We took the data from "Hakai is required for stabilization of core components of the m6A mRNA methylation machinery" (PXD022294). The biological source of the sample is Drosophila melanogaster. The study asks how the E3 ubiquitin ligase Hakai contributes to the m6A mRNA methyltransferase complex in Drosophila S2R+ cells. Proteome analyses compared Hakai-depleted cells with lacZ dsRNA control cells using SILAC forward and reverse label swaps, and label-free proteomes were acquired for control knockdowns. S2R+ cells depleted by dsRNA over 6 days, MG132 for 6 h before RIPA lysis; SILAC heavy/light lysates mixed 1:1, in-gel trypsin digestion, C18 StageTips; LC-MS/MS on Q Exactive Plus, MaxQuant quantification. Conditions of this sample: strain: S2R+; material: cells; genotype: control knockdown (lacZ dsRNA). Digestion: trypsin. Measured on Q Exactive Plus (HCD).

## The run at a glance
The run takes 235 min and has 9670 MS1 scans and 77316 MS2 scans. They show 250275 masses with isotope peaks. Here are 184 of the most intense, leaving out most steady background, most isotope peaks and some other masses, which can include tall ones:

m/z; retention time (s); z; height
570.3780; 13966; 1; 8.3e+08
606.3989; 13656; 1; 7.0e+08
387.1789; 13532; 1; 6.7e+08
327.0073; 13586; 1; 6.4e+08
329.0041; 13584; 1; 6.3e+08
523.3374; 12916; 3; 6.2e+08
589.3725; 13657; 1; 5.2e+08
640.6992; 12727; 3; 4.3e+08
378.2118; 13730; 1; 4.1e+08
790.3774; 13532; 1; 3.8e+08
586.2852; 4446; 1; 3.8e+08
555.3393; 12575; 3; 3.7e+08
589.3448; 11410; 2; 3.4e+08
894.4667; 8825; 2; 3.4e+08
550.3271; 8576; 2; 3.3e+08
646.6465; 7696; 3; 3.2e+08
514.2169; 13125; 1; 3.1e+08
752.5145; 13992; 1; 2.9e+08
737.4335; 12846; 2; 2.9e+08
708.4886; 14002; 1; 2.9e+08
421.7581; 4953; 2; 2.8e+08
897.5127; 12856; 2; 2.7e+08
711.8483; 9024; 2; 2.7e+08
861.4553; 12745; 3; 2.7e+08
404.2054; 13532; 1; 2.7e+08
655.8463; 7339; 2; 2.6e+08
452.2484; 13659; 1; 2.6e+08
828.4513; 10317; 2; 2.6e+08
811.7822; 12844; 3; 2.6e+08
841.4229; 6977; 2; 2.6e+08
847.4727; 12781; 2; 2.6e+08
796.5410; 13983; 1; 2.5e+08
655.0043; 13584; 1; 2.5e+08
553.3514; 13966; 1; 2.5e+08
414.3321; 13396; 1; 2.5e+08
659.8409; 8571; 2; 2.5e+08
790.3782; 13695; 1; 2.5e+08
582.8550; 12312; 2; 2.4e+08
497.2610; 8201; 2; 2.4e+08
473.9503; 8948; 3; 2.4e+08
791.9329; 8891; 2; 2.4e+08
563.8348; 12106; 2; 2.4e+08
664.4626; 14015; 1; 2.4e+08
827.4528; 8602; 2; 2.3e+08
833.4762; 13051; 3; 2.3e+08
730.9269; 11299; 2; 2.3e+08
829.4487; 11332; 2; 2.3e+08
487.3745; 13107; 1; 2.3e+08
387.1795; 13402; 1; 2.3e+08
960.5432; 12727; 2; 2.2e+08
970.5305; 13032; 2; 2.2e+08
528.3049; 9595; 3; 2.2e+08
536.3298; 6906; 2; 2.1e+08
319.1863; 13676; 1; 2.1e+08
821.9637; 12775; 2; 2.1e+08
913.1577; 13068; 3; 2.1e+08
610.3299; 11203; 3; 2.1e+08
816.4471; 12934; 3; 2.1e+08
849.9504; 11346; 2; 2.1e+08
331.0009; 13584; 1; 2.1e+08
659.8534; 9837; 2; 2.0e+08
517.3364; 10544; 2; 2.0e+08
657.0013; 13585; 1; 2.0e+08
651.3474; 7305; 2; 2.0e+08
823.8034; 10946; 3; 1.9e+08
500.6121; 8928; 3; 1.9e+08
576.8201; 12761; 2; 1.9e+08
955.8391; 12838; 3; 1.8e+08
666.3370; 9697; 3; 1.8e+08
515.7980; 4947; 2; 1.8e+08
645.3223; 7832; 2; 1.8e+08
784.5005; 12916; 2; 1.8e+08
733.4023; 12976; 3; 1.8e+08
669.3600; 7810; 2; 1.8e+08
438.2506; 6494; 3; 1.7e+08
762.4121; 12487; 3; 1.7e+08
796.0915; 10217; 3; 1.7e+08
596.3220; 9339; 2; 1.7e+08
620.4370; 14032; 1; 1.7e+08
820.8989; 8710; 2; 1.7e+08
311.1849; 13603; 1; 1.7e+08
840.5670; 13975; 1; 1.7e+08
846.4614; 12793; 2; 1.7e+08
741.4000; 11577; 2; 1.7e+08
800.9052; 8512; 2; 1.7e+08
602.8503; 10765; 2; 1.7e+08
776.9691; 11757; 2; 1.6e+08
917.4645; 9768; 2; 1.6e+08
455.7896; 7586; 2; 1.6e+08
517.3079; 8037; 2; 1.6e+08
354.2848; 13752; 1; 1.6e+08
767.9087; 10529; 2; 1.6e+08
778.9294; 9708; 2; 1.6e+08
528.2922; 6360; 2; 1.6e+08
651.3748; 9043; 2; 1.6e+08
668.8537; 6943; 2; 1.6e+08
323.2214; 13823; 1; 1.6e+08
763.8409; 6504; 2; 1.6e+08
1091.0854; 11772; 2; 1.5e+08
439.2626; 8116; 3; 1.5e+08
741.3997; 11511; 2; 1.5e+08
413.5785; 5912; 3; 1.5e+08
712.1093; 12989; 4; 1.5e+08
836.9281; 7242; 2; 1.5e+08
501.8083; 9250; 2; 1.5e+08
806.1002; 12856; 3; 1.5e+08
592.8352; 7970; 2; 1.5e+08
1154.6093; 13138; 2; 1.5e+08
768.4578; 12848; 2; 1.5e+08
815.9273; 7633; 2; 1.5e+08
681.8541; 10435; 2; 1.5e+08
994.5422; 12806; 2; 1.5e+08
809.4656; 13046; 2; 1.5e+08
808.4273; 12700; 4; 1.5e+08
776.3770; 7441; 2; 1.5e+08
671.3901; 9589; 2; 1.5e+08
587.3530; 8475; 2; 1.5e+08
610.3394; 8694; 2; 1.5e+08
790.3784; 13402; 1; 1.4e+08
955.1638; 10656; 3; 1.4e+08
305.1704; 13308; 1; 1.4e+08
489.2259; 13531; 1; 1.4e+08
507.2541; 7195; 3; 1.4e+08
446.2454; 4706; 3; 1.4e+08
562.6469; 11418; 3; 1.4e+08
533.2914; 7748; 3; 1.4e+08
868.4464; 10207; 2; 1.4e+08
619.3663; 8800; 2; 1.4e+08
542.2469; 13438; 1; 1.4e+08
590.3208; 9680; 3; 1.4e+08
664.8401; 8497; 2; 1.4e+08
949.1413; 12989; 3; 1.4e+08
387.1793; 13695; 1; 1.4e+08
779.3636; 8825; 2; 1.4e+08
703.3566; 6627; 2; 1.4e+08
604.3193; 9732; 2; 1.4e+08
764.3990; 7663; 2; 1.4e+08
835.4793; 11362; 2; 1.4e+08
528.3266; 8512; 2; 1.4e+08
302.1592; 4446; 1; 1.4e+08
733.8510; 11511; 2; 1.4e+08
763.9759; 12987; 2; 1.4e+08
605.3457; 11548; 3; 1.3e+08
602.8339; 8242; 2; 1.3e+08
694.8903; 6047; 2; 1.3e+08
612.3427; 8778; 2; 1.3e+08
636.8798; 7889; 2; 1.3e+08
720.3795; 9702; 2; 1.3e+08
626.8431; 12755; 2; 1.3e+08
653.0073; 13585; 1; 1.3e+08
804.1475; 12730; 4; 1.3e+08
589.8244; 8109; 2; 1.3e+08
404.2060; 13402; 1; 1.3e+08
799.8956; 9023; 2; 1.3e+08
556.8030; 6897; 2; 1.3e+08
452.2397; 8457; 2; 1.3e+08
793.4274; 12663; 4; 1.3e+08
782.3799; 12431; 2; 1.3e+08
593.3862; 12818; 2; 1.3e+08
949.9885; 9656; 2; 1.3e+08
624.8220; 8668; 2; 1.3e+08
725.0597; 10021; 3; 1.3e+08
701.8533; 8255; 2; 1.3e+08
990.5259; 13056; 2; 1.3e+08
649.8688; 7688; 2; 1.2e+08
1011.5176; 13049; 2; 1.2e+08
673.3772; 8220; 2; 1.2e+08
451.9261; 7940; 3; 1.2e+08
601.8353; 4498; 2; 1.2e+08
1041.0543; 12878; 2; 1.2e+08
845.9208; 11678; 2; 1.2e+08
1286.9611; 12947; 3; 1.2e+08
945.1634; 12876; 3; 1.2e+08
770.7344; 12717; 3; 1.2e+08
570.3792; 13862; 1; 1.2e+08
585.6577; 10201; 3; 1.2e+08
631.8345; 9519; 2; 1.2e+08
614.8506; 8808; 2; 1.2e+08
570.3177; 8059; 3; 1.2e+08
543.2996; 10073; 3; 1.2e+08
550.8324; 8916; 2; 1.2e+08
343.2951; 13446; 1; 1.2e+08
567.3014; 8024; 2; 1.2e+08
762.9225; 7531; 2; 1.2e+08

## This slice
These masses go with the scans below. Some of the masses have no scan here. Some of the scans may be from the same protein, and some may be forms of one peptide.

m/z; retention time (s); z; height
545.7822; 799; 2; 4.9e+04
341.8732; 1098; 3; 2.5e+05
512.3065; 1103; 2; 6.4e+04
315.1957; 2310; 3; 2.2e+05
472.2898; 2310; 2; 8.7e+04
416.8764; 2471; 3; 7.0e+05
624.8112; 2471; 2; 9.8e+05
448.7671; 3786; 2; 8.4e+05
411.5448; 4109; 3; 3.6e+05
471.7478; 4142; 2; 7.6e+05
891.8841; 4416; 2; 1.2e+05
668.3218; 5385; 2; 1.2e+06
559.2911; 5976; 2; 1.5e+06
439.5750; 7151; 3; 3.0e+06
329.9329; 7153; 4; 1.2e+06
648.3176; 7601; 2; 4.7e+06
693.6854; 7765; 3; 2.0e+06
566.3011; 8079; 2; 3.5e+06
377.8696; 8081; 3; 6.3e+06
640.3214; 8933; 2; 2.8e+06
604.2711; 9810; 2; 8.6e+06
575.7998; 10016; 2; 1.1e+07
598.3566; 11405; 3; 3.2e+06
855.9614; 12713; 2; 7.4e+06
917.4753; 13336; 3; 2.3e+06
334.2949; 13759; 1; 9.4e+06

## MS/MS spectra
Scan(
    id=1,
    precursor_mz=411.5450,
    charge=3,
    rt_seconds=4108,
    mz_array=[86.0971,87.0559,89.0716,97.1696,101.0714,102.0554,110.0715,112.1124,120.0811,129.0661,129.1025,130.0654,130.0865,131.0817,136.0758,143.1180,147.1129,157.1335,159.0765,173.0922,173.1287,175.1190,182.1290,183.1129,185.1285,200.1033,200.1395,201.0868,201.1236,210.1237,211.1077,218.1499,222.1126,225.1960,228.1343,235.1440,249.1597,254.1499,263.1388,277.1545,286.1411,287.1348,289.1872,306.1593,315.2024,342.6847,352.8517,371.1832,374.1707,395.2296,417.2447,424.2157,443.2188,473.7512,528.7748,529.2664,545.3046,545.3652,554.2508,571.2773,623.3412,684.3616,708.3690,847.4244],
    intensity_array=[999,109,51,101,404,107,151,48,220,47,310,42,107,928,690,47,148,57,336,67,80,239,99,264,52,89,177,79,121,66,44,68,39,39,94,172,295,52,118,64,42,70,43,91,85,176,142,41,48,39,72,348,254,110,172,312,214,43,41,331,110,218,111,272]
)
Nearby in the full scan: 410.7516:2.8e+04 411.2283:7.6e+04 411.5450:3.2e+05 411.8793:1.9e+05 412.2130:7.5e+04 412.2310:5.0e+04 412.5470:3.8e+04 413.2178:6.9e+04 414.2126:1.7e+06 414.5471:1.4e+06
Call: SAQVYIQHMR
Probability correct: 99%
Protein: Protein flightless-1 (fliI, Q24020)
Interpreted peaks: 175.1190 [y1 +R]; 306.1593 [y2 +M]; 443.2188 [y3 +H]; 222.1126 [y3 2+]; 571.2773 [y4 +Q]; 286.1411 [y4 2+]; 684.3616 [y5 +I]; 342.6847 [y5 2+]; 847.4244 [y6 +Y]; 424.2157 [y6 2+]; 473.7512 [y7 2+ +V]; 159.0765 [b2 +SA]; 287.1348 [b3 +Q]; 554.2508 [y4-NH3]; 529.2664 [y8-NH3 2+]; 131.0817 [a2]; 200.1033 [internal-AQ]; 200.1395 [internal-QV-CO]; 228.1343 [internal-QV]; 235.1440 [internal-VY-CO]; 249.1597 [internal-YI-CO]; 263.1388 [internal-VY]; 277.1545 [internal-YI]; 86.0971 [imm L/I]; 101.0714 [imm Q]; 110.0715 [imm H]; 136.0758 [imm Y]

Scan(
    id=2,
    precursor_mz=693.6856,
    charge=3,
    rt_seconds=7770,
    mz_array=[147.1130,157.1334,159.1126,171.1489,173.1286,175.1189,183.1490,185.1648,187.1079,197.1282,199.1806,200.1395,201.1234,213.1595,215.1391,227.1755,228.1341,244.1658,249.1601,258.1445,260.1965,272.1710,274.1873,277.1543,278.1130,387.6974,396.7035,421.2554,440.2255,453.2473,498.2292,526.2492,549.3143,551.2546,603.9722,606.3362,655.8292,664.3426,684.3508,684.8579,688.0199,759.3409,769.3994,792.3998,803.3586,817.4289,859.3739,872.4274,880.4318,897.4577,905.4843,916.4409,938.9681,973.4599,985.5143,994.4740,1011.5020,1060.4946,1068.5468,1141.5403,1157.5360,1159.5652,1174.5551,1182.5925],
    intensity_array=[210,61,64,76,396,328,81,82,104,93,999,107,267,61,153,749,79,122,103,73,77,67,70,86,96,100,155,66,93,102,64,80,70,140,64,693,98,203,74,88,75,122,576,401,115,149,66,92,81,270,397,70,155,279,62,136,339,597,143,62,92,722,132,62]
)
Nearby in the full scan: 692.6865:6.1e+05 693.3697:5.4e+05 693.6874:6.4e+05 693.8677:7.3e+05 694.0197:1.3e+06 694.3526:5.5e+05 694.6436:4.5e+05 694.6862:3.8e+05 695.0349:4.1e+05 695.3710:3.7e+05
Call: SPTHQIQIYNQYGQFVR
Probability correct: 99%
Protein: Protein brain tumor (brat, Q8MQJ9)
Interpreted peaks: 175.1189 [y1 +R]; 274.1873 [y2 +V]; 421.2554 [y3 +F]; 549.3143 [y4 +Q]; 606.3362 [y5 +G]; 769.3994 [y6 +Y]; 897.4577 [y7 +Q]; 1011.5020 [y8 +N]; 1174.5551 [y9 +Y]; 551.2546 [b5]; 664.3426 [b6 +I]; 792.3998 [b7 +Q]; 396.7035 [b7 2+]; 905.4843 [b8 +I]; 453.2473 [b8 2+]; 1068.5468 [b9 +Y]; 1182.5925 [b10 +N]; 655.8292 [b11 2+ +Q]; 880.4318 [y7-NH3]; 994.4740 [y8-NH3]; 1157.5360 [y9-NH3]; 938.9681 [y15-H2O 2+]; 387.6974 [b7-H2O 2+]; 258.1445 [a3]; 249.1601 [internal-IY-CO]; 277.1543 [internal-IY]; 278.1130 [internal-YN]

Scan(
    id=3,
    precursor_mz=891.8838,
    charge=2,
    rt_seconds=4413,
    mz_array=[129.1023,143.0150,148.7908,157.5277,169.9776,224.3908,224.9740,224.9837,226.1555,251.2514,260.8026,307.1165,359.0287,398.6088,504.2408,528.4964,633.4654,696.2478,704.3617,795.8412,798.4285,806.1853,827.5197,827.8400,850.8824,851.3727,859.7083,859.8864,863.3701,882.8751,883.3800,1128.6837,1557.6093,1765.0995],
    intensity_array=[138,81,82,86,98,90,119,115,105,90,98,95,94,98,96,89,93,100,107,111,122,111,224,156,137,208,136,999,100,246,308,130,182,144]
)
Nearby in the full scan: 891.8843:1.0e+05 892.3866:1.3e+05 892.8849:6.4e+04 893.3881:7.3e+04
Call: KPYDTDAEYM[+15.9949]NYTR
Probability correct: 90%
Protein: Protein flightless-1 (fliI, Q24020)
Interpreted peaks: 863.3701 [y6]; 1557.6093 [y12]; 827.8400 [y13 2+ +P]; 226.1555 [b2 +KP]; 504.2408 [b4 +YD]; 795.8412 [y13-CH4SO 2+]; 859.8864 [precursor-CH4SO 2+]; 882.8751 [precursor-H2O 2+]; 883.3800 [precursor-NH3 2+]

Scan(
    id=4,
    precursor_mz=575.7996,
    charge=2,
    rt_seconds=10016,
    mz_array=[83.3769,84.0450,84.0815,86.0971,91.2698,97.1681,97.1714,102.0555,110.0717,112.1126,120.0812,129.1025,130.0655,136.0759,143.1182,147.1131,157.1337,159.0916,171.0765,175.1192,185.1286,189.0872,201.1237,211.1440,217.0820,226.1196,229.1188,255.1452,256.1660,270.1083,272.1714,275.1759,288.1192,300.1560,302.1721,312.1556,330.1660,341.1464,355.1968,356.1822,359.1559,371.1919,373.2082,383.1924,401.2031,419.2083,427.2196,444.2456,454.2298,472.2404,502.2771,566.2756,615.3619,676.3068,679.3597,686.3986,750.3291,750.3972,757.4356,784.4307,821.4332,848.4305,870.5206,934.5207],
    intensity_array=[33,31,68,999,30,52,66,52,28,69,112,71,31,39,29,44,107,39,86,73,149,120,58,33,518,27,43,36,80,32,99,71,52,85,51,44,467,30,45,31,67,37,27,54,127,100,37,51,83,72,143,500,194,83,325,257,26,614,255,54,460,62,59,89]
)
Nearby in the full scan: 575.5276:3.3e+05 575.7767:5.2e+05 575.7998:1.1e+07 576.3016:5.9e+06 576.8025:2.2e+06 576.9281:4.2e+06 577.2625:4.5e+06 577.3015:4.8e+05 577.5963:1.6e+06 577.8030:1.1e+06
Call: TDLAALFM[+15.9949]PR
Probability correct: 99%
Protein: Protein flightless-1 (fliI, Q24020)
Interpreted peaks: 175.1192 [y1 +R]; 272.1714 [y2 +P]; 419.2083 [y3 +M[+15.9949]]; 566.2756 [y4 +F]; 679.3597 [y5 +L]; 750.3972 [y6 +A]; 821.4332 [y7 +A]; 934.5207 [y8 +L]; 217.0820 [b2 +TD]; 330.1660 [b3 +L]; 401.2031 [b4 +A]; 472.2404 [b5 +A]; 255.1452 [y2-NH3]; 502.2771 [y4-CH4SO]; 615.3619 [y5-CH4SO]; 686.3986 [y6-CH4SO]; 757.4356 [y7-CH4SO]; 870.5206 [y8-CH4SO]; 312.1556 [b3-H2O]; 383.1924 [b4-H2O]; 454.2298 [b5-H2O]; 189.0872 [a2]; 302.1721 [a3]; 373.2082 [a4]; 444.2456 [a5]; 157.1337 [internal-LA-CO]; 185.1286 [internal-LA]; 201.1237 [internal-DL-CO]; 229.1188 [internal-DL]; 256.1660 [internal-LAA]; 300.1560 [internal-DLA]; 371.1919 [internal-DLAA]; 86.0971 [imm L/I]; 120.0812 [imm F]

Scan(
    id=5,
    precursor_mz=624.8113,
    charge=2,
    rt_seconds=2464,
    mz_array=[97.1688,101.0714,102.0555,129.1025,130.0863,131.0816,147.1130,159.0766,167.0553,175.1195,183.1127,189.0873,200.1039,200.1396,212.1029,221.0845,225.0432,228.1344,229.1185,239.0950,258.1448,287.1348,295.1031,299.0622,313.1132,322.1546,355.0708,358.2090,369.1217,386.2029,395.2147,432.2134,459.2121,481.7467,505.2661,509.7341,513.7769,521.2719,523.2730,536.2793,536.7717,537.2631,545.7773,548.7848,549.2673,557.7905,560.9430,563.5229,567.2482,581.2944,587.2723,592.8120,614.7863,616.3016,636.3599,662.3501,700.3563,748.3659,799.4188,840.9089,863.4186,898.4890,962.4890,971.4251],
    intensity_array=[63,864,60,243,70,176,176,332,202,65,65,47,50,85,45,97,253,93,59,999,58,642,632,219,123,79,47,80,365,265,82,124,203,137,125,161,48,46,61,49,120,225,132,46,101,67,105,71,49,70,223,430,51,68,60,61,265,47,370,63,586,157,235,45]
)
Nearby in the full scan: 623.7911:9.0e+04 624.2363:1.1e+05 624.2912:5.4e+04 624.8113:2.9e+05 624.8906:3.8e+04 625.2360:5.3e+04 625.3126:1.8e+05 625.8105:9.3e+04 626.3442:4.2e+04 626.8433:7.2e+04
Against scan 1, this peptide measures about 15.99 Da heavier. Shared peaks include that scan's b2, b3 and y1. Moved by the same mass: that scan's y2 to 322.1546, y3 to 459.2121, y4 to 587.2723, y5 to 700.3563, y6 to 863.4186.
Call: SAQVYIQHM[+15.9949]R
Probability correct: 99%
Protein: Protein flightless-1 (fliI, Q24020)
Interpreted peaks: 175.1195 [y1 +R]; 322.1546 [y2 +M[+15.9949]]; 459.2121 [y3 +H]; 587.2723 [y4 +Q]; 700.3563 [y5 +I]; 863.4186 [y6 +Y]; 432.2134 [y6 2+]; 962.4890 [y7 +V]; 481.7467 [y7 2+]; 545.7773 [y8 2+ +Q]; 581.2944 [y9 2+ +A]; 159.0766 [b2 +SA]; 287.1348 [b3 +Q]; 386.2029 [b4 +V]; 549.2673 [b5 +Y]; 662.3501 [b6 +I]; 395.2147 [y3-CH4SO]; 523.2730 [y4-CH4SO]; 636.3599 [y5-CH4SO]; 799.4188 [y6-CH4SO]; 898.4890 [y7-CH4SO]; 513.7769 [y8-CH4SO 2+]; 537.2631 [y8-NH3 2+]; 131.0816 [a2]; 358.2090 [a4]; 521.2719 [a5]; 592.8120 [precursor-CH4SO 2+]; 616.3016 [precursor-NH3 2+]; 101.0714 [imm Q]

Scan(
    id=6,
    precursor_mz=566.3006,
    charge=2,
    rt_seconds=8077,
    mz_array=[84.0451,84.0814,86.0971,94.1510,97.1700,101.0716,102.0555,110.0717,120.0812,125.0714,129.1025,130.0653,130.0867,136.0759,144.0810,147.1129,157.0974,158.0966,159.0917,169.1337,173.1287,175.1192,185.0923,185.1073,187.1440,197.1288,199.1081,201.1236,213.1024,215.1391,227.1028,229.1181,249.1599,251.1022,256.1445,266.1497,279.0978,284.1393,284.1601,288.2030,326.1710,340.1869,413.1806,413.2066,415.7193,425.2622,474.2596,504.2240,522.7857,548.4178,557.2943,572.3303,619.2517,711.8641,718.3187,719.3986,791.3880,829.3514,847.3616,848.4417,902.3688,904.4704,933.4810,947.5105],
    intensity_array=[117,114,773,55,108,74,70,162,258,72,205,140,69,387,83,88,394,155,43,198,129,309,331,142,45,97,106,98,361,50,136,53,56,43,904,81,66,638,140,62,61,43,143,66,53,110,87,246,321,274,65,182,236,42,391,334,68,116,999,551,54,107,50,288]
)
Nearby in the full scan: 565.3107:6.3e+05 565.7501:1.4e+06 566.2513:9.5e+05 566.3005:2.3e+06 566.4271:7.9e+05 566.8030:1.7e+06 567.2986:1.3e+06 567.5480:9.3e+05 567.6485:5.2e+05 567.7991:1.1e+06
Call: SPVEFFHLR
Probability correct: 99%
Protein: Protein flightless-1 (fliI, Q24020)
Interpreted peaks: 175.1192 [y1 +R]; 288.2030 [y2 +L]; 425.2622 [y3 +H]; 572.3303 [y4 +F]; 719.3986 [y5 +F]; 848.4417 [y6 +E]; 947.5105 [y7 +V]; 474.2596 [y7 2+]; 522.7857 [y8 2+ +P]; 185.0923 [b2 +SP]; 284.1601 [b3 +V]; 413.2066 [b4 +E]; 415.7193 [y6-H2O 2+]; 266.1497 [b3-H2O]; 157.0974 [a2]; 557.2943 [precursor-H2O 2+]; 326.1710 [internal-PVE]; 84.0451 [imm E-H2O]; 86.0971 [imm L/I]; 102.0555 [imm E]; 110.0717 [imm H]; 120.0812 [imm F]

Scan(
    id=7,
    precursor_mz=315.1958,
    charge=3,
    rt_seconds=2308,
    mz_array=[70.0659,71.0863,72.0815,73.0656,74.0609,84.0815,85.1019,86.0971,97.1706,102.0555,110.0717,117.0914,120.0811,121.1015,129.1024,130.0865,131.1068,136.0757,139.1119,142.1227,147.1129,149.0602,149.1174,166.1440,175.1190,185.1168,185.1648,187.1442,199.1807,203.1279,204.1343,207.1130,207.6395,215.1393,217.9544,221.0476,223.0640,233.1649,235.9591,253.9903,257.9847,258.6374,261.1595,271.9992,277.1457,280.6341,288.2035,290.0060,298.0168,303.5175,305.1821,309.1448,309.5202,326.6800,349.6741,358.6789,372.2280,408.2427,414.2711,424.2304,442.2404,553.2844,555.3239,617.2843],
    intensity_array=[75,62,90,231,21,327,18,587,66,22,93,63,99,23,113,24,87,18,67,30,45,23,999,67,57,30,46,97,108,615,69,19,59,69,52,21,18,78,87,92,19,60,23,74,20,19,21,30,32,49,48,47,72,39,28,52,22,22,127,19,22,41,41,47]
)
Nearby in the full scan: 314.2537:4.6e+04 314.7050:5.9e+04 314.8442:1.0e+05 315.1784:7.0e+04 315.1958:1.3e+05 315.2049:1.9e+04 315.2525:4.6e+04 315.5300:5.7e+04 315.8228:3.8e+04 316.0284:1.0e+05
Call: KFIIHTGK
Probability correct: 99%
Protein: Protein flightless-1 (fliI, Q24020)
Interpreted peaks: 147.1129 [y1 +K]; 74.0609 [y1 2+]; 204.1343 [y2 +G]; 305.1821 [y3 +T]; 442.2404 [y4 +H]; 555.3239 [y5 +I]; 408.2427 [y7 2+ +FI]; 129.1024 [y1-H2O]; 130.0865 [y1-NH3]; 424.2304 [y4-H2O]; 372.2280 [b3-NH3]; 309.5202 [precursor-NH3 3+]; 84.0815 [imm K-NH3]; 86.0971 [imm L/I]; 110.0717 [imm H]; 120.0811 [imm F]

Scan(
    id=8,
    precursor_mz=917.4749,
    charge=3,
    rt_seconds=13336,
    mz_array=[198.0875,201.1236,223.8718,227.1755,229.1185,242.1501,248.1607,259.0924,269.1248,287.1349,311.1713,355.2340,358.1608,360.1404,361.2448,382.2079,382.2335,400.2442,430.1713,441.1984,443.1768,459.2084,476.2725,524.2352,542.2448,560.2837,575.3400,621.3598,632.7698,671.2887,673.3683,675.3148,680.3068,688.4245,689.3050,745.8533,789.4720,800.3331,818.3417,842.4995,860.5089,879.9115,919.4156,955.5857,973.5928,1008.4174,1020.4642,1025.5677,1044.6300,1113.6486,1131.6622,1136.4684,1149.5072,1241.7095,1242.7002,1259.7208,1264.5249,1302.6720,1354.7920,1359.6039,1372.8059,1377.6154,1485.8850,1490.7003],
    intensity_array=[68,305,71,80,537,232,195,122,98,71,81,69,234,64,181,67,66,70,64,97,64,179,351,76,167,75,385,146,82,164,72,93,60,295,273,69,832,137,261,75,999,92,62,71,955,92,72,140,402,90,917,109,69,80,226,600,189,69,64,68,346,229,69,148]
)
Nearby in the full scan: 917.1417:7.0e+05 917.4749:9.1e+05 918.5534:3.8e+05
Call: none found

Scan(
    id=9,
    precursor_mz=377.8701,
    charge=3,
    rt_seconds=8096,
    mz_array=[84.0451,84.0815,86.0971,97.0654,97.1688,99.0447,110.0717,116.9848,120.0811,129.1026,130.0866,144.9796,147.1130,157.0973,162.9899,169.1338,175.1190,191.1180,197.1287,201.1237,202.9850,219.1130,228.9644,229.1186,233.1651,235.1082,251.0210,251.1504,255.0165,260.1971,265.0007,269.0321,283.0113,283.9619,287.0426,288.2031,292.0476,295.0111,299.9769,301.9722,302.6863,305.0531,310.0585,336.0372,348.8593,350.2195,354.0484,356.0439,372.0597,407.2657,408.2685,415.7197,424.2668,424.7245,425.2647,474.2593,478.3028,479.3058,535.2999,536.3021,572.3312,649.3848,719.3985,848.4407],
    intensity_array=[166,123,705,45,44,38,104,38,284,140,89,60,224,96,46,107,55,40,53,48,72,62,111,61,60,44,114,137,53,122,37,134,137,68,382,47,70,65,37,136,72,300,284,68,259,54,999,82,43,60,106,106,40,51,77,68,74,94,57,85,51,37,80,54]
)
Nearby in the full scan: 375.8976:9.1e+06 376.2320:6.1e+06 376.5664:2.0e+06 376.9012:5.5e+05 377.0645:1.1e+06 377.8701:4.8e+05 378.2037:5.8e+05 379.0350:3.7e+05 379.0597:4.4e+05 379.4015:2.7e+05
The same neutral mass as scan 6, in a different charge state and at about the same time. Recurring here: that scan's y1, y2, y3, y4, y5, y6 and y7 2+.
Call: SPVEFFHLR
Probability correct: 99%
Protein: Protein flightless-1 (fliI, Q24020)
Interpreted peaks: 175.1190 [y1 +R]; 288.2031 [y2 +L]; 425.2647 [y3 +H]; 572.3312 [y4 +F]; 719.3985 [y5 +F]; 848.4407 [y6 +E]; 424.7245 [y6 2+]; 474.2593 [y7 2+ +V]; 348.8593 [y8 3+ +P]; 415.7197 [y6-H2O 2+]; 157.0973 [a2]; 84.0451 [imm E-H2O]; 86.0971 [imm L/I]; 110.0717 [imm H]; 120.0811 [imm F]

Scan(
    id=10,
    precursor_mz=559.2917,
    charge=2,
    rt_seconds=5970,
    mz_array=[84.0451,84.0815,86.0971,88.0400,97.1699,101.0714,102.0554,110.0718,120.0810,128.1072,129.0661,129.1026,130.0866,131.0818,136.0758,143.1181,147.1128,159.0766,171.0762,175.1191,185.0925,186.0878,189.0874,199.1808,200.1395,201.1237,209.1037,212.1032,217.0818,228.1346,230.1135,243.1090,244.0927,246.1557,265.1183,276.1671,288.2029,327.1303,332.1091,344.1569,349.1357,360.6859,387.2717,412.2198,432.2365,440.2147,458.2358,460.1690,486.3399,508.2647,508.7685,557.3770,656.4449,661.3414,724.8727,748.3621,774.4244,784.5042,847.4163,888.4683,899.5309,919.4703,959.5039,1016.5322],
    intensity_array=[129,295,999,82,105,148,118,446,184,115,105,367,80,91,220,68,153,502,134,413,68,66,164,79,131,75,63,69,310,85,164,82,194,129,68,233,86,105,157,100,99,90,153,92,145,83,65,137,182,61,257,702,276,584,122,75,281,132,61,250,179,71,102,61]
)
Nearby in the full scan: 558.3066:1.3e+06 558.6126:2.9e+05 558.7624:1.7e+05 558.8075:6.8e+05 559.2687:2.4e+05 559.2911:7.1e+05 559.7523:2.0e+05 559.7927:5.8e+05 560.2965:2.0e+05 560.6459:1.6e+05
Call: TGANLTQWAR
Probability correct: 99%
Protein: Protein flightless-1 (fliI, Q24020)
Interpreted peaks: 175.1191 [y1 +R]; 246.1557 [y2 +A]; 432.2365 [y3 +W]; 661.3414 [y5 +TQ]; 774.4244 [y6 +L]; 888.4683 [y7 +N]; 959.5039 [y8 +A]; 1016.5322 [y9 +G]; 508.7685 [y9 2+]; 159.0766 [b2 +TG]; 230.1135 [b3 +A]; 344.1569 [b4 +N]; 212.1032 [b3-H2O]; 327.1303 [b4-NH3]; 440.2147 [b5-NH3]; 131.0818 [a2]; 243.1090 [internal-GAN]; 84.0451 [imm Q-NH3]; 86.0971 [imm L/I]; 101.0714 [imm Q]

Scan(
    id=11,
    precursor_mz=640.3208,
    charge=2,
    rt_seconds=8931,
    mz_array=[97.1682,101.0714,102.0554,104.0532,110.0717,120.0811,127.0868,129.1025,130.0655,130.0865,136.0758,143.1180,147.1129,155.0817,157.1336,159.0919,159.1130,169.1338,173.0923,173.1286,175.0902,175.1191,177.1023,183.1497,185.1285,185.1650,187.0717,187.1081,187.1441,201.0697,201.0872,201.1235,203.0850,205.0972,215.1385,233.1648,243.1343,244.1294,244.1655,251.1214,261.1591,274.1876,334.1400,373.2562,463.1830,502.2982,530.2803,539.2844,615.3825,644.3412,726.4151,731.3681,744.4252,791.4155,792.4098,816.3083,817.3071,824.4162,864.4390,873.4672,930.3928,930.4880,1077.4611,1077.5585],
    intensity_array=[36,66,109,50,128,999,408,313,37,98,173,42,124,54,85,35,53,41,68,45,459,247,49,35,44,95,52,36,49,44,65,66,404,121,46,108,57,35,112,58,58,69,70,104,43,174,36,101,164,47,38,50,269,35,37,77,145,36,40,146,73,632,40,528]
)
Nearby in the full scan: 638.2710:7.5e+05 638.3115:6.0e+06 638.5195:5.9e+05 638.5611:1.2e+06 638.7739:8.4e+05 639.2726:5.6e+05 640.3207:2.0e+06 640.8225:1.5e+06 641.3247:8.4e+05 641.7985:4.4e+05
Call: AMFGEELEVVR
Probability correct: 99%
Protein: Protein flightless-1 (fliI, Q24020)
Interpreted peaks: 175.1191 [y1 +R]; 274.1876 [y2 +V]; 373.2562 [y3 +V]; 502.2982 [y4 +E]; 615.3825 [y5 +L]; 744.4252 [y6 +E]; 873.4672 [y7 +E]; 930.4880 [y8 +G]; 1077.5585 [y9 +F]; 539.2844 [y9 2+]; 203.0850 [b2 +AM]; 726.4151 [y6-H2O]; 530.2803 [y9-H2O 2+]; 175.0902 [a2]; 177.1023 [internal-FG-CO]; 187.0717 [internal-GE]; 205.0972 [internal-FG]; 215.1385 [internal-EL-CO]; 243.1343 [internal-EL]; 334.1400 [internal-FGE]; 463.1830 [internal-FGEE]; 102.0554 [imm E]; 104.0532 [imm M]; 120.0811 [imm F]

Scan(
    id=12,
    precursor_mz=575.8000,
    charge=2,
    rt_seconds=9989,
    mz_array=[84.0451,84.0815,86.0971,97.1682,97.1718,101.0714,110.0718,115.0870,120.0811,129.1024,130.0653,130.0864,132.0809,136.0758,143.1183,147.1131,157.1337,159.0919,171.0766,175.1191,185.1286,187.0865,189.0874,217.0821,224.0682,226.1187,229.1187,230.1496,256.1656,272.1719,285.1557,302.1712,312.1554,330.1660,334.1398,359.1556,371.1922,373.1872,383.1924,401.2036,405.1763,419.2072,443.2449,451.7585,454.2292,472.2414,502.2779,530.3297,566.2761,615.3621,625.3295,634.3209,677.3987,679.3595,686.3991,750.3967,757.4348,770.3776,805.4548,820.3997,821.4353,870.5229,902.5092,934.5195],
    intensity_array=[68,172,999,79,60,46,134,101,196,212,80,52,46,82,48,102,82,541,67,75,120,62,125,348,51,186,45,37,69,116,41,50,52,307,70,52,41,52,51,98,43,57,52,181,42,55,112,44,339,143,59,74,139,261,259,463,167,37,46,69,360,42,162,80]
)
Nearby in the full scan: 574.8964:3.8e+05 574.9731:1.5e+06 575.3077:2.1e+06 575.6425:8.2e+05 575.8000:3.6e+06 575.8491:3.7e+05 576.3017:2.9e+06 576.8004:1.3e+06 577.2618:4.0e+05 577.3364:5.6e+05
Same precursor as scan 4 and at about the same time. The peaks in common include scan 4's y1, y2, y3, y4, y5, y6, y7 and y8.
Call: TDLAALFM[+15.9949]PR
Probability correct: 99%
Protein: Protein flightless-1 (fliI, Q24020)
Interpreted peaks: 175.1191 [y1 +R]; 272.1719 [y2 +P]; 419.2072 [y3 +M[+15.9949]]; 566.2761 [y4 +F]; 679.3595 [y5 +L]; 750.3967 [y6 +A]; 821.4353 [y7 +A]; 934.5195 [y8 +L]; 217.0821 [b2 +TD]; 330.1660 [b3 +L]; 401.2036 [b4 +A]; 472.2414 [b5 +A]; 502.2779 [y4-CH4SO]; 615.3621 [y5-CH4SO]; 686.3991 [y6-CH4SO]; 757.4348 [y7-CH4SO]; 870.5229 [y8-CH4SO]; 312.1554 [b3-H2O]; 383.1924 [b4-H2O]; 454.2292 [b5-H2O]; 189.0874 [a2]; 302.1712 [a3]; 157.1337 [internal-LA-CO]; 185.1286 [internal-LA]; 229.1187 [internal-DL]; 256.1656 [internal-LAA]; 371.1922 [internal-DLAA]; 86.0971 [imm L/I]; 120.0811 [imm F]
Probably mixed in: TKDFAAWPQFVNAVK [z=3] - 147.1131 [y1]; 230.1496 [b2]; 530.3297 [y5]; 634.3209 [b6]; 677.3987 [y6]; 805.4548 [y7]; 820.3997 [b7]; 902.5092 [y8]

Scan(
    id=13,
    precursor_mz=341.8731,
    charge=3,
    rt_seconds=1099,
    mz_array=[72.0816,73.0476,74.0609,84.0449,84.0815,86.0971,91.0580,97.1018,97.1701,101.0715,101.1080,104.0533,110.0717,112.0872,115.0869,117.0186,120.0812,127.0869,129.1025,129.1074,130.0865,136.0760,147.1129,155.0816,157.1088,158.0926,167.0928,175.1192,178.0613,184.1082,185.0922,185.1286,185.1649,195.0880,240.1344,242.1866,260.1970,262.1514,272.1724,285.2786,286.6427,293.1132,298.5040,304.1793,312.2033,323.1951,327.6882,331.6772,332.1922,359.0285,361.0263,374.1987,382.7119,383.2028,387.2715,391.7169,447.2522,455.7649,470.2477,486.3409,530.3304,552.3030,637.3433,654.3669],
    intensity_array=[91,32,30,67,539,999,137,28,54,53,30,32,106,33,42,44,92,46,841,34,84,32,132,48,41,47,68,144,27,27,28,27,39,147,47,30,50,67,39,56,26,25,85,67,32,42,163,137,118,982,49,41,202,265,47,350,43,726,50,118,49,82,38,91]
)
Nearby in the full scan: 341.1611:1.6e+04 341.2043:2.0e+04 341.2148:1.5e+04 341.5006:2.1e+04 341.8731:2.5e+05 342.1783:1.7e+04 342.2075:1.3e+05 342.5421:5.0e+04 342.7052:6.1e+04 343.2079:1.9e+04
Call: IKQPERPR
Probability correct: 90%
Protein: Protein flightless-1 (fliI, Q24020)
Interpreted peaks: 175.1192 [y1 +R]; 272.1724 [y2 +P]; 654.3669 [y5 +PER]; 327.6882 [y5 2+]; 391.7169 [y6 2+ +Q]; 455.7649 [y7 2+ +K]; 304.1793 [y7 3+]; 242.1866 [b2 +IK]; 157.1088 [y1-H2O]; 158.0926 [y1-NH3]; 637.3433 [y5-NH3]; 382.7119 [y6-H2O 2+]; 383.2028 [y6-NH3 2+]; 447.2522 [y7-NH3 2+]; 84.0449 [imm E-H2O]; 84.0815 [imm K-NH3]; 86.0971 [imm L/I]; 101.0715 [imm Q]; 101.1080 [imm K]; 112.0872 [imm R-NH3]

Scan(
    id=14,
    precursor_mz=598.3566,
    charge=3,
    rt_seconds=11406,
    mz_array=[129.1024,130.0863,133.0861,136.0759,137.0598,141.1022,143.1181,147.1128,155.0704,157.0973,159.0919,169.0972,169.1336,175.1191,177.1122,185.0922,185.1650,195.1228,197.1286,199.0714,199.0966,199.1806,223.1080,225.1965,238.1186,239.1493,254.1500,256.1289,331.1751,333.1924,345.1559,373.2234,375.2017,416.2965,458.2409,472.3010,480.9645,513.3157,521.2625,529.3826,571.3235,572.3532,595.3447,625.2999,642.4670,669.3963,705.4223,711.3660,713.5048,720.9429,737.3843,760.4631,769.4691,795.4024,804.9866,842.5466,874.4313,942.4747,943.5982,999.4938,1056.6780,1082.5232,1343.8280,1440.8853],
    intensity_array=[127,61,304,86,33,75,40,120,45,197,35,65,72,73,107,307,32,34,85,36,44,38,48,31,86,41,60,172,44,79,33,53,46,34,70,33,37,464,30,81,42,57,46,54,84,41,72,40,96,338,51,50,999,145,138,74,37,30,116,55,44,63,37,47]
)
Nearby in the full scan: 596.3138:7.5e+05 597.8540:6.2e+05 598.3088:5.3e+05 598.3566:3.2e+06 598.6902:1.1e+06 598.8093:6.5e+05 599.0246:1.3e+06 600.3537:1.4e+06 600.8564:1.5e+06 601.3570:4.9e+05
Call: SPAPPSSLLTEALLLRK
Probability correct: 99%
Protein: Protein brain tumor (brat, Q8MQJ9)
Interpreted peaks: 147.1128 [y1 +K]; 416.2965 [y3 +LR]; 529.3826 [y4 +L]; 642.4670 [y5 +L]; 713.5048 [y6 +A]; 842.5466 [y7 +E]; 943.5982 [y8 +T]; 472.3010 [y8 2+]; 1056.6780 [y9 +L]; 1343.8280 [y12 +SSL]; 1440.8853 [y13 +P]; 720.9429 [y13 2+]; 769.4691 [y14 2+ +P]; 513.3157 [y14 3+]; 804.9866 [y15 2+ +A]; 185.0922 [b2 +SP]; 256.1289 [b3 +A]; 737.3843 [b8]; 129.1024 [y1-H2O]; 130.0863 [y1-NH3]; 760.4631 [y14-H2O 2+]; 238.1186 [b3-H2O]; 157.0973 [a2]; 141.1022 [internal-PA-CO]; 169.0972 [internal-PA]; 595.3447 [internal-PPSSLL]

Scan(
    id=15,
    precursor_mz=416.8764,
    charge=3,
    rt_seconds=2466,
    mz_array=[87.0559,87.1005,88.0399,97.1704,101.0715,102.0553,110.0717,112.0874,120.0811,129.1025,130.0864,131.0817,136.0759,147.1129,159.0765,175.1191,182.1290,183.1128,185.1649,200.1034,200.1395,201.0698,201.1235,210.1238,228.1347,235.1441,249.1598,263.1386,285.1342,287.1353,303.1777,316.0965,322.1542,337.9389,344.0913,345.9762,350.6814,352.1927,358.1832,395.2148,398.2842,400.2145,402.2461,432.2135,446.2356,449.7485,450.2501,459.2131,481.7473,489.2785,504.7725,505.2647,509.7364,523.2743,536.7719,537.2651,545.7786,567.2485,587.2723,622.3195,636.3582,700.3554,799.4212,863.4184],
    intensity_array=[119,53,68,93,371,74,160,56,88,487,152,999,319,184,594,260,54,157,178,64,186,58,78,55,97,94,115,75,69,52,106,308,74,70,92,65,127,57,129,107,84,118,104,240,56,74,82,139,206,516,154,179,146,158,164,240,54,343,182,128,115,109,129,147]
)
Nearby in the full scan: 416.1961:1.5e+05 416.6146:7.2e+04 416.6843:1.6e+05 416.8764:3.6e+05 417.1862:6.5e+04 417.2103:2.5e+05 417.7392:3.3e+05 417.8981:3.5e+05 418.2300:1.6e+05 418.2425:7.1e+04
The same neutral mass as scan 5, in a different charge state and at about the same time. The peaks in common include that scan's y2, y3, y4, y5, y6, y6 2+, y7 2+ and y8 2+.
Call: SAQVYIQHM[+15.9949]R
Probability correct: 99%
Protein: Protein flightless-1 (fliI, Q24020)
Interpreted peaks: 175.1191 [y1 +R]; 322.1542 [y2 +M[+15.9949]]; 459.2131 [y3 +H]; 587.2723 [y4 +Q]; 700.3554 [y5 +I]; 350.6814 [y5 2+]; 863.4184 [y6 +Y]; 432.2135 [y6 2+]; 481.7473 [y7 2+ +V]; 545.7786 [y8 2+ +Q]; 159.0765 [b2 +SA]; 287.1353 [b3 +Q]; 395.2148 [y3-CH4SO]; 523.2743 [y4-CH4SO]; 636.3582 [y5-CH4SO]; 799.4212 [y6-CH4SO]; 400.2145 [y6-CH4SO 2+]; 449.7485 [y7-CH4SO 2+]; 537.2651 [y8-NH3 2+]; 131.0817 [a2]; 101.0715 [imm Q]; 110.0717 [imm H]; 112.0874 [imm R-NH3]; 136.0759 [imm Y]; 450.2501 [y7-CH4SO 2+ M+1]

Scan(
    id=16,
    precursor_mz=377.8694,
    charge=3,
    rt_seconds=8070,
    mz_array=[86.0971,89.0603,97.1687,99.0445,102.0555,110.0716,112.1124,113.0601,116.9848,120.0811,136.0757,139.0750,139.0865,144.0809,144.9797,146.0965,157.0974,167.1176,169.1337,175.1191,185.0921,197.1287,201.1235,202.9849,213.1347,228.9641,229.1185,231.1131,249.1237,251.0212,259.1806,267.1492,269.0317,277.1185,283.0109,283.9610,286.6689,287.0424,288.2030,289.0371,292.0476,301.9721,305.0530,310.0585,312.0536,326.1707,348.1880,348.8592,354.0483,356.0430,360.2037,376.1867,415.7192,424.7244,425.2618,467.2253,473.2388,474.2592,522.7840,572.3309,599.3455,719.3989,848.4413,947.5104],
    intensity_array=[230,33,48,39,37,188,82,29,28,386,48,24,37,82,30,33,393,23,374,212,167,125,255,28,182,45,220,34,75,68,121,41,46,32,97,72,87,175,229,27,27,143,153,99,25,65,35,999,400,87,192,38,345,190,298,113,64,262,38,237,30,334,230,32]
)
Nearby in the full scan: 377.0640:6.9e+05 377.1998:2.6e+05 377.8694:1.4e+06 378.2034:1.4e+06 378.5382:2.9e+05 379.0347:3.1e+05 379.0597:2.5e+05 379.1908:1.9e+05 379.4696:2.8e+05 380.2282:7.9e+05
Same neutral mass as scan 6, in a different charge state and at about the same time. Shared peaks include that scan's y2, y3, y4, y5, y6, y7, y7 2+ and y8 2+.
Call: SPVEFFHLR
Probability correct: 99%
Protein: Protein flightless-1 (fliI, Q24020)
Interpreted peaks: 175.1191 [y1 +R]; 288.2030 [y2 +L]; 425.2618 [y3 +H]; 213.1347 [y3 2+]; 572.3309 [y4 +F]; 286.6689 [y4 2+]; 719.3989 [y5 +F]; 360.2037 [y5 2+]; 848.4413 [y6 +E]; 424.7244 [y6 2+]; 947.5104 [y7 +V]; 474.2592 [y7 2+]; 522.7840 [y8 2+ +P]; 348.8592 [y8 3+]; 185.0921 [b2 +SP]; 415.7192 [y6-H2O 2+]; 157.0974 [a2]; 169.1337 [internal-PV-CO]; 197.1287 [internal-PV]; 201.1235 [internal-VE-CO]; 229.1185 [internal-VE]; 249.1237 [internal-EF-CO]; 277.1185 [internal-EF]; 326.1707 [internal-PVE]; 376.1867 [internal-VEF]; 473.2388 [internal-PVEF]; 86.0971 [imm L/I]; 102.0555 [imm E]; 110.0716 [imm H]; 120.0811 [imm F]

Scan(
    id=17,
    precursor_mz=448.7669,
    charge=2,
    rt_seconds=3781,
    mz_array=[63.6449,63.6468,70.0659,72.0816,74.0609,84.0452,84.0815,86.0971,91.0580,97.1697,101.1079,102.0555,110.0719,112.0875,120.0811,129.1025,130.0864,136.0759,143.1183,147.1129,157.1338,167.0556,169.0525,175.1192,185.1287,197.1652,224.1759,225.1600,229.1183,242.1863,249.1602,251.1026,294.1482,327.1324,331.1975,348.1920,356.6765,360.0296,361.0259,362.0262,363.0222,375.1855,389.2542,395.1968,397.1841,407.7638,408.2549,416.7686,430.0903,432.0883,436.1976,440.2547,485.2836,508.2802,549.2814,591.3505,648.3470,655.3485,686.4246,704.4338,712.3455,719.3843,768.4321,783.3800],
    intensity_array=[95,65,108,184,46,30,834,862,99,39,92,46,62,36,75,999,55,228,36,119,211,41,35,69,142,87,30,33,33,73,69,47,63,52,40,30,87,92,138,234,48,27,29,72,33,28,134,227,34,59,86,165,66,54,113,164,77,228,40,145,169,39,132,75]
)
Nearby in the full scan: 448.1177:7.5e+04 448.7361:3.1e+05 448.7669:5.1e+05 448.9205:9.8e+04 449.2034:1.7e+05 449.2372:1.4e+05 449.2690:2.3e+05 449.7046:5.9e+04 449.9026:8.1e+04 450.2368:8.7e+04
Call: KLFLTM[+15.9949]K
Probability correct: 99%
Protein: Protein flightless-1 (fliI, Q24020)
Interpreted peaks: 147.1129 [y1 +K]; 294.1482 [y2 +M[+15.9949]]; 395.1968 [y3 +T]; 508.2802 [y4 +L]; 655.3485 [y5 +F]; 768.4321 [y6 +L]; 242.1863 [b2 +KL]; 389.2542 [b3 +F]; 129.1025 [y1-H2O]; 130.0864 [y1-NH3]; 331.1975 [y3-CH4SO]; 591.3505 [y5-CH4SO]; 704.4338 [y6-CH4SO]; 224.1759 [b2-H2O]; 225.1600 [b2-NH3]; 686.4246 [b6-CH4SO]; 101.1079 [a1]; 416.7686 [precursor-CH4SO 2+]; 440.2547 [precursor-NH3 2+]; 74.0609 [imm T]; 84.0815 [imm K-NH3]; 86.0971 [imm L/I]; 120.0811 [imm F]
Probably mixed in: LAYIM[+15.9949]NR [z=2] - 175.1192 [y1]; 185.1287 [b2]; 348.1920 [b3]; 436.1976 [y3]; 549.2814 [y4]; 712.3455 [y5]; 783.3800 [y6]

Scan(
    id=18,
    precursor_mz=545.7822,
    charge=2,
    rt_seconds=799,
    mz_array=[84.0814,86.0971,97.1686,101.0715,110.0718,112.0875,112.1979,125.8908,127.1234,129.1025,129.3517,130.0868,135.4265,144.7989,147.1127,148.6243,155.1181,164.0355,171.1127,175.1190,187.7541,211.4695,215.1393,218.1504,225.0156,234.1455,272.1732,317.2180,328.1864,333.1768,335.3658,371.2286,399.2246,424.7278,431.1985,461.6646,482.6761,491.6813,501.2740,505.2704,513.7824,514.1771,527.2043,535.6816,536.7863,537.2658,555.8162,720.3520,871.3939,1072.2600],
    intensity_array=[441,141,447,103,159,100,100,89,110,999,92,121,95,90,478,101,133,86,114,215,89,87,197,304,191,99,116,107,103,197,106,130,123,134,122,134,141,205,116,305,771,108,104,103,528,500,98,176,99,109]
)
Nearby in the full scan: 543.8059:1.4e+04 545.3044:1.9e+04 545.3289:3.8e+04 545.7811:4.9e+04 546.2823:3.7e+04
Call: no reliable match

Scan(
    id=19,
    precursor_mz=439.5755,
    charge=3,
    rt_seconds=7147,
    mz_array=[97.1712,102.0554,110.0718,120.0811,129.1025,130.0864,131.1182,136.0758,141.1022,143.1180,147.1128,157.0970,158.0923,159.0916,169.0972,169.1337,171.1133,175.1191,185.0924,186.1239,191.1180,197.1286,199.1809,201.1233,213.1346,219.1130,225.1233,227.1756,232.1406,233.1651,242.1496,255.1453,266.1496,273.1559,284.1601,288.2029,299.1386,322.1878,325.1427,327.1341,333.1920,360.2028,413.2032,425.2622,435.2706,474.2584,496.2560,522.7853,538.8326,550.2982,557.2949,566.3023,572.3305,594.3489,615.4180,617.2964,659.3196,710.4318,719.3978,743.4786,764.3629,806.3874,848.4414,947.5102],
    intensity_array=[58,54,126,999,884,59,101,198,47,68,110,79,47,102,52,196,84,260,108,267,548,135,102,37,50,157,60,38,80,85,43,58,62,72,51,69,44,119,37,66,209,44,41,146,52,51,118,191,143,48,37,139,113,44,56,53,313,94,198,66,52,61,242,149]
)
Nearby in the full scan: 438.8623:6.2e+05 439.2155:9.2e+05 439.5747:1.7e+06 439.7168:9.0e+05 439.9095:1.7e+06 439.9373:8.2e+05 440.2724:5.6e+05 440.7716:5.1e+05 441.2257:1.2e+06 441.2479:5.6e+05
Against scan 9, the neutral mass is about 185.12 Da heavier. Recurring here: that scan's y1, y2, y3, y4, y5, y6 and y7 2+.
Call: GKSPVEFFHLR
Probability correct: 99%
Protein: Protein flightless-1 (fliI, Q24020)
Interpreted peaks: 175.1191 [y1 +R]; 288.2029 [y2 +L]; 425.2622 [y3 +H]; 213.1346 [y3 2+]; 572.3305 [y4 +F]; 719.3978 [y5 +F]; 360.2028 [y5 2+]; 848.4414 [y6 +E]; 947.5102 [y7 +V]; 474.2584 [y7 2+]; 522.7853 [y8 2+ +P]; 566.3023 [y9 2+ +S]; 186.1239 [b2 +GK]; 273.1559 [b3 +S]; 158.0923 [y1-NH3]; 557.2949 [y9-H2O 2+]; 169.0972 [b2-NH3]; 255.1453 [b3-H2O]; 266.1496 [internal-SPV-H2O]; 284.1601 [internal-SPV]; 413.2032 [internal-SPVE]; 102.0554 [imm E]; 110.0718 [imm H]; 120.0811 [imm F]

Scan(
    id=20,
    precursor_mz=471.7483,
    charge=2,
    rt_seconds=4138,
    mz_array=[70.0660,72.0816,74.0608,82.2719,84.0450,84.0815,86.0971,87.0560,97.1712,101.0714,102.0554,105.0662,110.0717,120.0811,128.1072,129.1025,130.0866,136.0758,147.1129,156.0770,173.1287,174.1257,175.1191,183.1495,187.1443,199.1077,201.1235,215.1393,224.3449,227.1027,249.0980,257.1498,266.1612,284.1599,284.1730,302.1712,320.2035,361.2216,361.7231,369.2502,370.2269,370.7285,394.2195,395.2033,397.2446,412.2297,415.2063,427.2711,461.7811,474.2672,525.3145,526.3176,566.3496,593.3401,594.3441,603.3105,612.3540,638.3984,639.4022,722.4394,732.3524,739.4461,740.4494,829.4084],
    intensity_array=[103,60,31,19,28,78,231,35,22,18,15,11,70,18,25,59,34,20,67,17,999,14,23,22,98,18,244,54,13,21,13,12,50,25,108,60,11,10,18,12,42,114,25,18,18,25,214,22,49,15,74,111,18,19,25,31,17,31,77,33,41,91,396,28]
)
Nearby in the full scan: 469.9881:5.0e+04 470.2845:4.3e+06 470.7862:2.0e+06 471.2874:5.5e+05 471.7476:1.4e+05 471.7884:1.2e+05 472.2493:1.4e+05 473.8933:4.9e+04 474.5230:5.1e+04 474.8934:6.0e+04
Call: LPEEELGR
Probability correct: 90%
Other contenders: LPEDEALR, 5%
The fragments do not clearly separate these candidates.
Protein: Protein flightless-1 (fliI, Q24020)
Interpreted peaks for the first candidate: 175.1191 [y1 +R]; 474.2672 [y4 +ELG]; 603.3105 [y5 +E]; 732.3524 [y6 +E]; 829.4084 [y7 +P]; 415.2063 [y7 2+]; 183.1495 [a2]; 70.0660 [imm P]; 84.0450 [imm E-H2O]; 86.0971 [imm L/I]; 102.0554 [imm E]
Probably mixed in: SITLLQHK [z=2] - 147.1129 [y1]; 201.1235 [b2]; 284.1730 [y2]; 302.1712 [b3]; 412.2297 [y3]; 525.3145 [y4]; 638.3984 [y5]; 739.4461 [y6]

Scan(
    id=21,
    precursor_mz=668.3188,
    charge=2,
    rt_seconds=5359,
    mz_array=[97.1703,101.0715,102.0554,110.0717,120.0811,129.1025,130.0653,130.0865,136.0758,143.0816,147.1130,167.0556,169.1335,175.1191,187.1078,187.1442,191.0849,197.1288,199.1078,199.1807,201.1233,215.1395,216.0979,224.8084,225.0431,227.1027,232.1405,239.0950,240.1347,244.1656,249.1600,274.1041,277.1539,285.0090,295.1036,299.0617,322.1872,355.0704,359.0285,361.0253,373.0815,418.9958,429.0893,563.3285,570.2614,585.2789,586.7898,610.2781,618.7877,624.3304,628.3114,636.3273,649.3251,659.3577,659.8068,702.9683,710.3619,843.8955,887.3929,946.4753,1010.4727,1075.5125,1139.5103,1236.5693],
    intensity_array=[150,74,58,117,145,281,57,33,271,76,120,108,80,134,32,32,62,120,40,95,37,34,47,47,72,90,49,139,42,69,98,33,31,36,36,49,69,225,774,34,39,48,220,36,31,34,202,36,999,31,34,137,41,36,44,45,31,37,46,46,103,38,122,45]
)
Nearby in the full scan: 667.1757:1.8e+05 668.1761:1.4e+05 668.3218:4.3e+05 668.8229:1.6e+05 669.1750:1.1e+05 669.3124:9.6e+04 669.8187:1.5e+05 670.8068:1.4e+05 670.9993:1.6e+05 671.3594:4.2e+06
Call: VPEGNEM[+15.9949]QIFR
Probability correct: 99%
Protein: Protein flightless-1 (fliI, Q24020)
Interpreted peaks: 175.1191 [y1 +R]; 322.1872 [y2 +F]; 563.3285 [y4 +QI]; 710.3619 [y5 +M[+15.9949]]; 1010.4727 [y8 +GNE]; 1139.5103 [y9 +E]; 570.2614 [y9 2+]; 1236.5693 [y10 +P]; 618.7877 [y10 2+]; 197.1288 [b2 +VP]; 946.4753 [y8-CH4SO]; 1075.5125 [y9-CH4SO]; 586.7898 [y10-CH4SO 2+]; 610.2781 [y10-NH3 2+]; 169.1335 [a2]; 636.3273 [precursor-CH4SO 2+]; 659.8068 [precursor-NH3 2+]; 101.0715 [imm Q]; 102.0554 [imm E]; 120.0811 [imm F]

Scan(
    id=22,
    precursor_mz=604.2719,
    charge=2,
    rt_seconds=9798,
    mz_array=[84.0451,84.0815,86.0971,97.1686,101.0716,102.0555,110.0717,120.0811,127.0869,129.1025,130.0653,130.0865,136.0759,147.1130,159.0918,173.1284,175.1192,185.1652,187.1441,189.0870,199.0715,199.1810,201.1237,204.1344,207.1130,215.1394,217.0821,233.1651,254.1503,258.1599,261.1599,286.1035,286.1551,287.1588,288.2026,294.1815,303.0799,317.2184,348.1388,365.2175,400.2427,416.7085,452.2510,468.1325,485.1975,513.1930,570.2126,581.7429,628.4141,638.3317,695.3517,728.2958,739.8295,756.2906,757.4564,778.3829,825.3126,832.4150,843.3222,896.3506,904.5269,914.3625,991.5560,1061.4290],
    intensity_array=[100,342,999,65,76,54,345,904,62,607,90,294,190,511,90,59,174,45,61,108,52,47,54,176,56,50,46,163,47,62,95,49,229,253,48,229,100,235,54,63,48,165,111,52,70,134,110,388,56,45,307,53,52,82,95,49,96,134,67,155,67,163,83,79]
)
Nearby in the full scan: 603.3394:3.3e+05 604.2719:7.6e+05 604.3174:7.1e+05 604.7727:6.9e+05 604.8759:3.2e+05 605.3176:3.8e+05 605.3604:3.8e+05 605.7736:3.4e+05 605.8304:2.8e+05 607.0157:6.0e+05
Call: C[+125.0477]FHGWSAFK
Probability correct: 99%
Protein: Protein flightless-1 (fliI, Q24020)
Interpreted peaks: 147.1130 [y1 +K]; 294.1815 [y2 +F]; 365.2175 [y3 +A]; 452.2510 [y4 +S]; 638.3317 [y5 +W]; 695.3517 [y6 +G]; 832.4150 [y7 +H]; 416.7085 [y7 2+]; 513.1930 [b3 +C[+125.0477]FH]; 570.2126 [b4 +G]; 756.2906 [b5 +W]; 843.3222 [b6 +S]; 914.3625 [b7 +A]; 1061.4290 [b8 +F]; 129.1025 [y1-H2O]; 130.0865 [y1-NH3]; 825.3126 [b6-H2O]; 896.3506 [b7-H2O]; 348.1388 [a2]; 485.1975 [a3]; 728.2958 [a5]; 84.0815 [imm K-NH3]; 110.0717 [imm H]; 120.0811 [imm F]; 159.0918 [imm W]

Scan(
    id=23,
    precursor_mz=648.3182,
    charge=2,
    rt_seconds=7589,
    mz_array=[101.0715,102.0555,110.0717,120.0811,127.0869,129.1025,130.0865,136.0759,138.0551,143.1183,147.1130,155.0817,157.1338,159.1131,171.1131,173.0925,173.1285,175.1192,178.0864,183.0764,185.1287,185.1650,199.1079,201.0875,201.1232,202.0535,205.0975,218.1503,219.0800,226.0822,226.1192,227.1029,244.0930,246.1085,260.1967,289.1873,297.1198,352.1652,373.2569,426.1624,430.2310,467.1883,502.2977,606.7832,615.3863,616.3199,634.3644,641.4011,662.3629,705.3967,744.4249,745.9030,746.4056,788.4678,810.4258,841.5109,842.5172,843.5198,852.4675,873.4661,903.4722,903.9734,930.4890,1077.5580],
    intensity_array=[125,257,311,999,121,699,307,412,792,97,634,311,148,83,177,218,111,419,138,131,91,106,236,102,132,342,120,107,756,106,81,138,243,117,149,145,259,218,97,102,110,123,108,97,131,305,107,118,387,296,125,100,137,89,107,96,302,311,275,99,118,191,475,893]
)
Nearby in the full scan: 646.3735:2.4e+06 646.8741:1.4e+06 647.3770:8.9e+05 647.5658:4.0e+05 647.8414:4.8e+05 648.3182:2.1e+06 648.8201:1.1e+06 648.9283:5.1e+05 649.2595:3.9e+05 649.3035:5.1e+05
Relative to scan 11, this peptide measures about 15.99 Da heavier. The peaks in common include that scan's y1, y3, y4, y5, y6, y7, y8 and y9. Shifted by that mass: that scan's b2 to 219.0800.
Call: AM[+15.9949]FGEELEVVR
Probability correct: 99%
Protein: Protein flightless-1 (fliI, Q24020)
Interpreted peaks: 175.1192 [y1 +R]; 373.2569 [y3 +VV]; 502.2977 [y4 +E]; 615.3863 [y5 +L]; 744.4249 [y6 +E]; 873.4661 [y7 +E]; 930.4890 [y8 +G]; 1077.5580 [y9 +F]; 219.0800 [b2 +AM[+15.9949]]; 155.0817 [b2-CH4SO]; 616.3199 [precursor-CH4SO 2+]; 102.0555 [imm E]; 120.0811 [imm F]

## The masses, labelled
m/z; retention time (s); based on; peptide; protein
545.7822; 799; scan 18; no label; -
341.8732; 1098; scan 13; IKQPERPR; fliI
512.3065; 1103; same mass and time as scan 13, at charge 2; IKQPERPR; fliI
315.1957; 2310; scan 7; KFIIHTGK; fliI
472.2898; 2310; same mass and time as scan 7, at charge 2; KFIIHTGK; fliI
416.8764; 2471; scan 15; SAQVYIQHM[+15.9949]R; fliI
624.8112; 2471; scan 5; SAQVYIQHM[+15.9949]R; fliI
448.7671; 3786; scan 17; KLFLTM[+15.9949]K; fliI
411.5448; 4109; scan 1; SAQVYIQHMR; fliI
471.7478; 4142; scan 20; LPEEELGR; fliI
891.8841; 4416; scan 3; KPYDTDAEYM[+15.9949]NYTR; fliI
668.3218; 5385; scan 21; VPEGNEM[+15.9949]QIFR; fliI
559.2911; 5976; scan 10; TGANLTQWAR; fliI
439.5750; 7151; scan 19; GKSPVEFFHLR; fliI
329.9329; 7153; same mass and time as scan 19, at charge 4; GKSPVEFFHLR; fliI
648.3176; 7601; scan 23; AM[+15.9949]FGEELEVVR; fliI
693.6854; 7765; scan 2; SPTHQIQIYNQYGQFVR; brat
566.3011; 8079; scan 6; SPVEFFHLR; fliI
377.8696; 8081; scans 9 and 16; SPVEFFHLR; fliI
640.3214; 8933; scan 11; AMFGEELEVVR; fliI
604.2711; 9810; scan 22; C[+125.0477]FHGWSAFK; fliI
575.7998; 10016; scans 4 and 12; TDLAALFM[+15.9949]PR; fliI
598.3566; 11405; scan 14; SPAPPSSLLTEALLLRK; brat
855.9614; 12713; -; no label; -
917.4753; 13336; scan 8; no label; -
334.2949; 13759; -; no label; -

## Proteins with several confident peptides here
- Scans 1, 3, 4, 5, 6, 7, 9, 10, 11, 12, 13, 15, 16, 17, 19, 20, 21, 22 and 23: 13 peptides of Protein flightless-1 (fliI, Q24020). These scans cover residues 813-823, 847-856, 862-871, 907-914, 991-1001, 1018-1025, 1035-1045, 1140-1153, 1211-1235 and 1245-1253 of its 1256 residues.
- Scans 2 and 14: 2 peptides of Protein brain tumor (brat, Q8MQJ9). These scans cover residues 480-496 and 848-864 of its 1037 residues.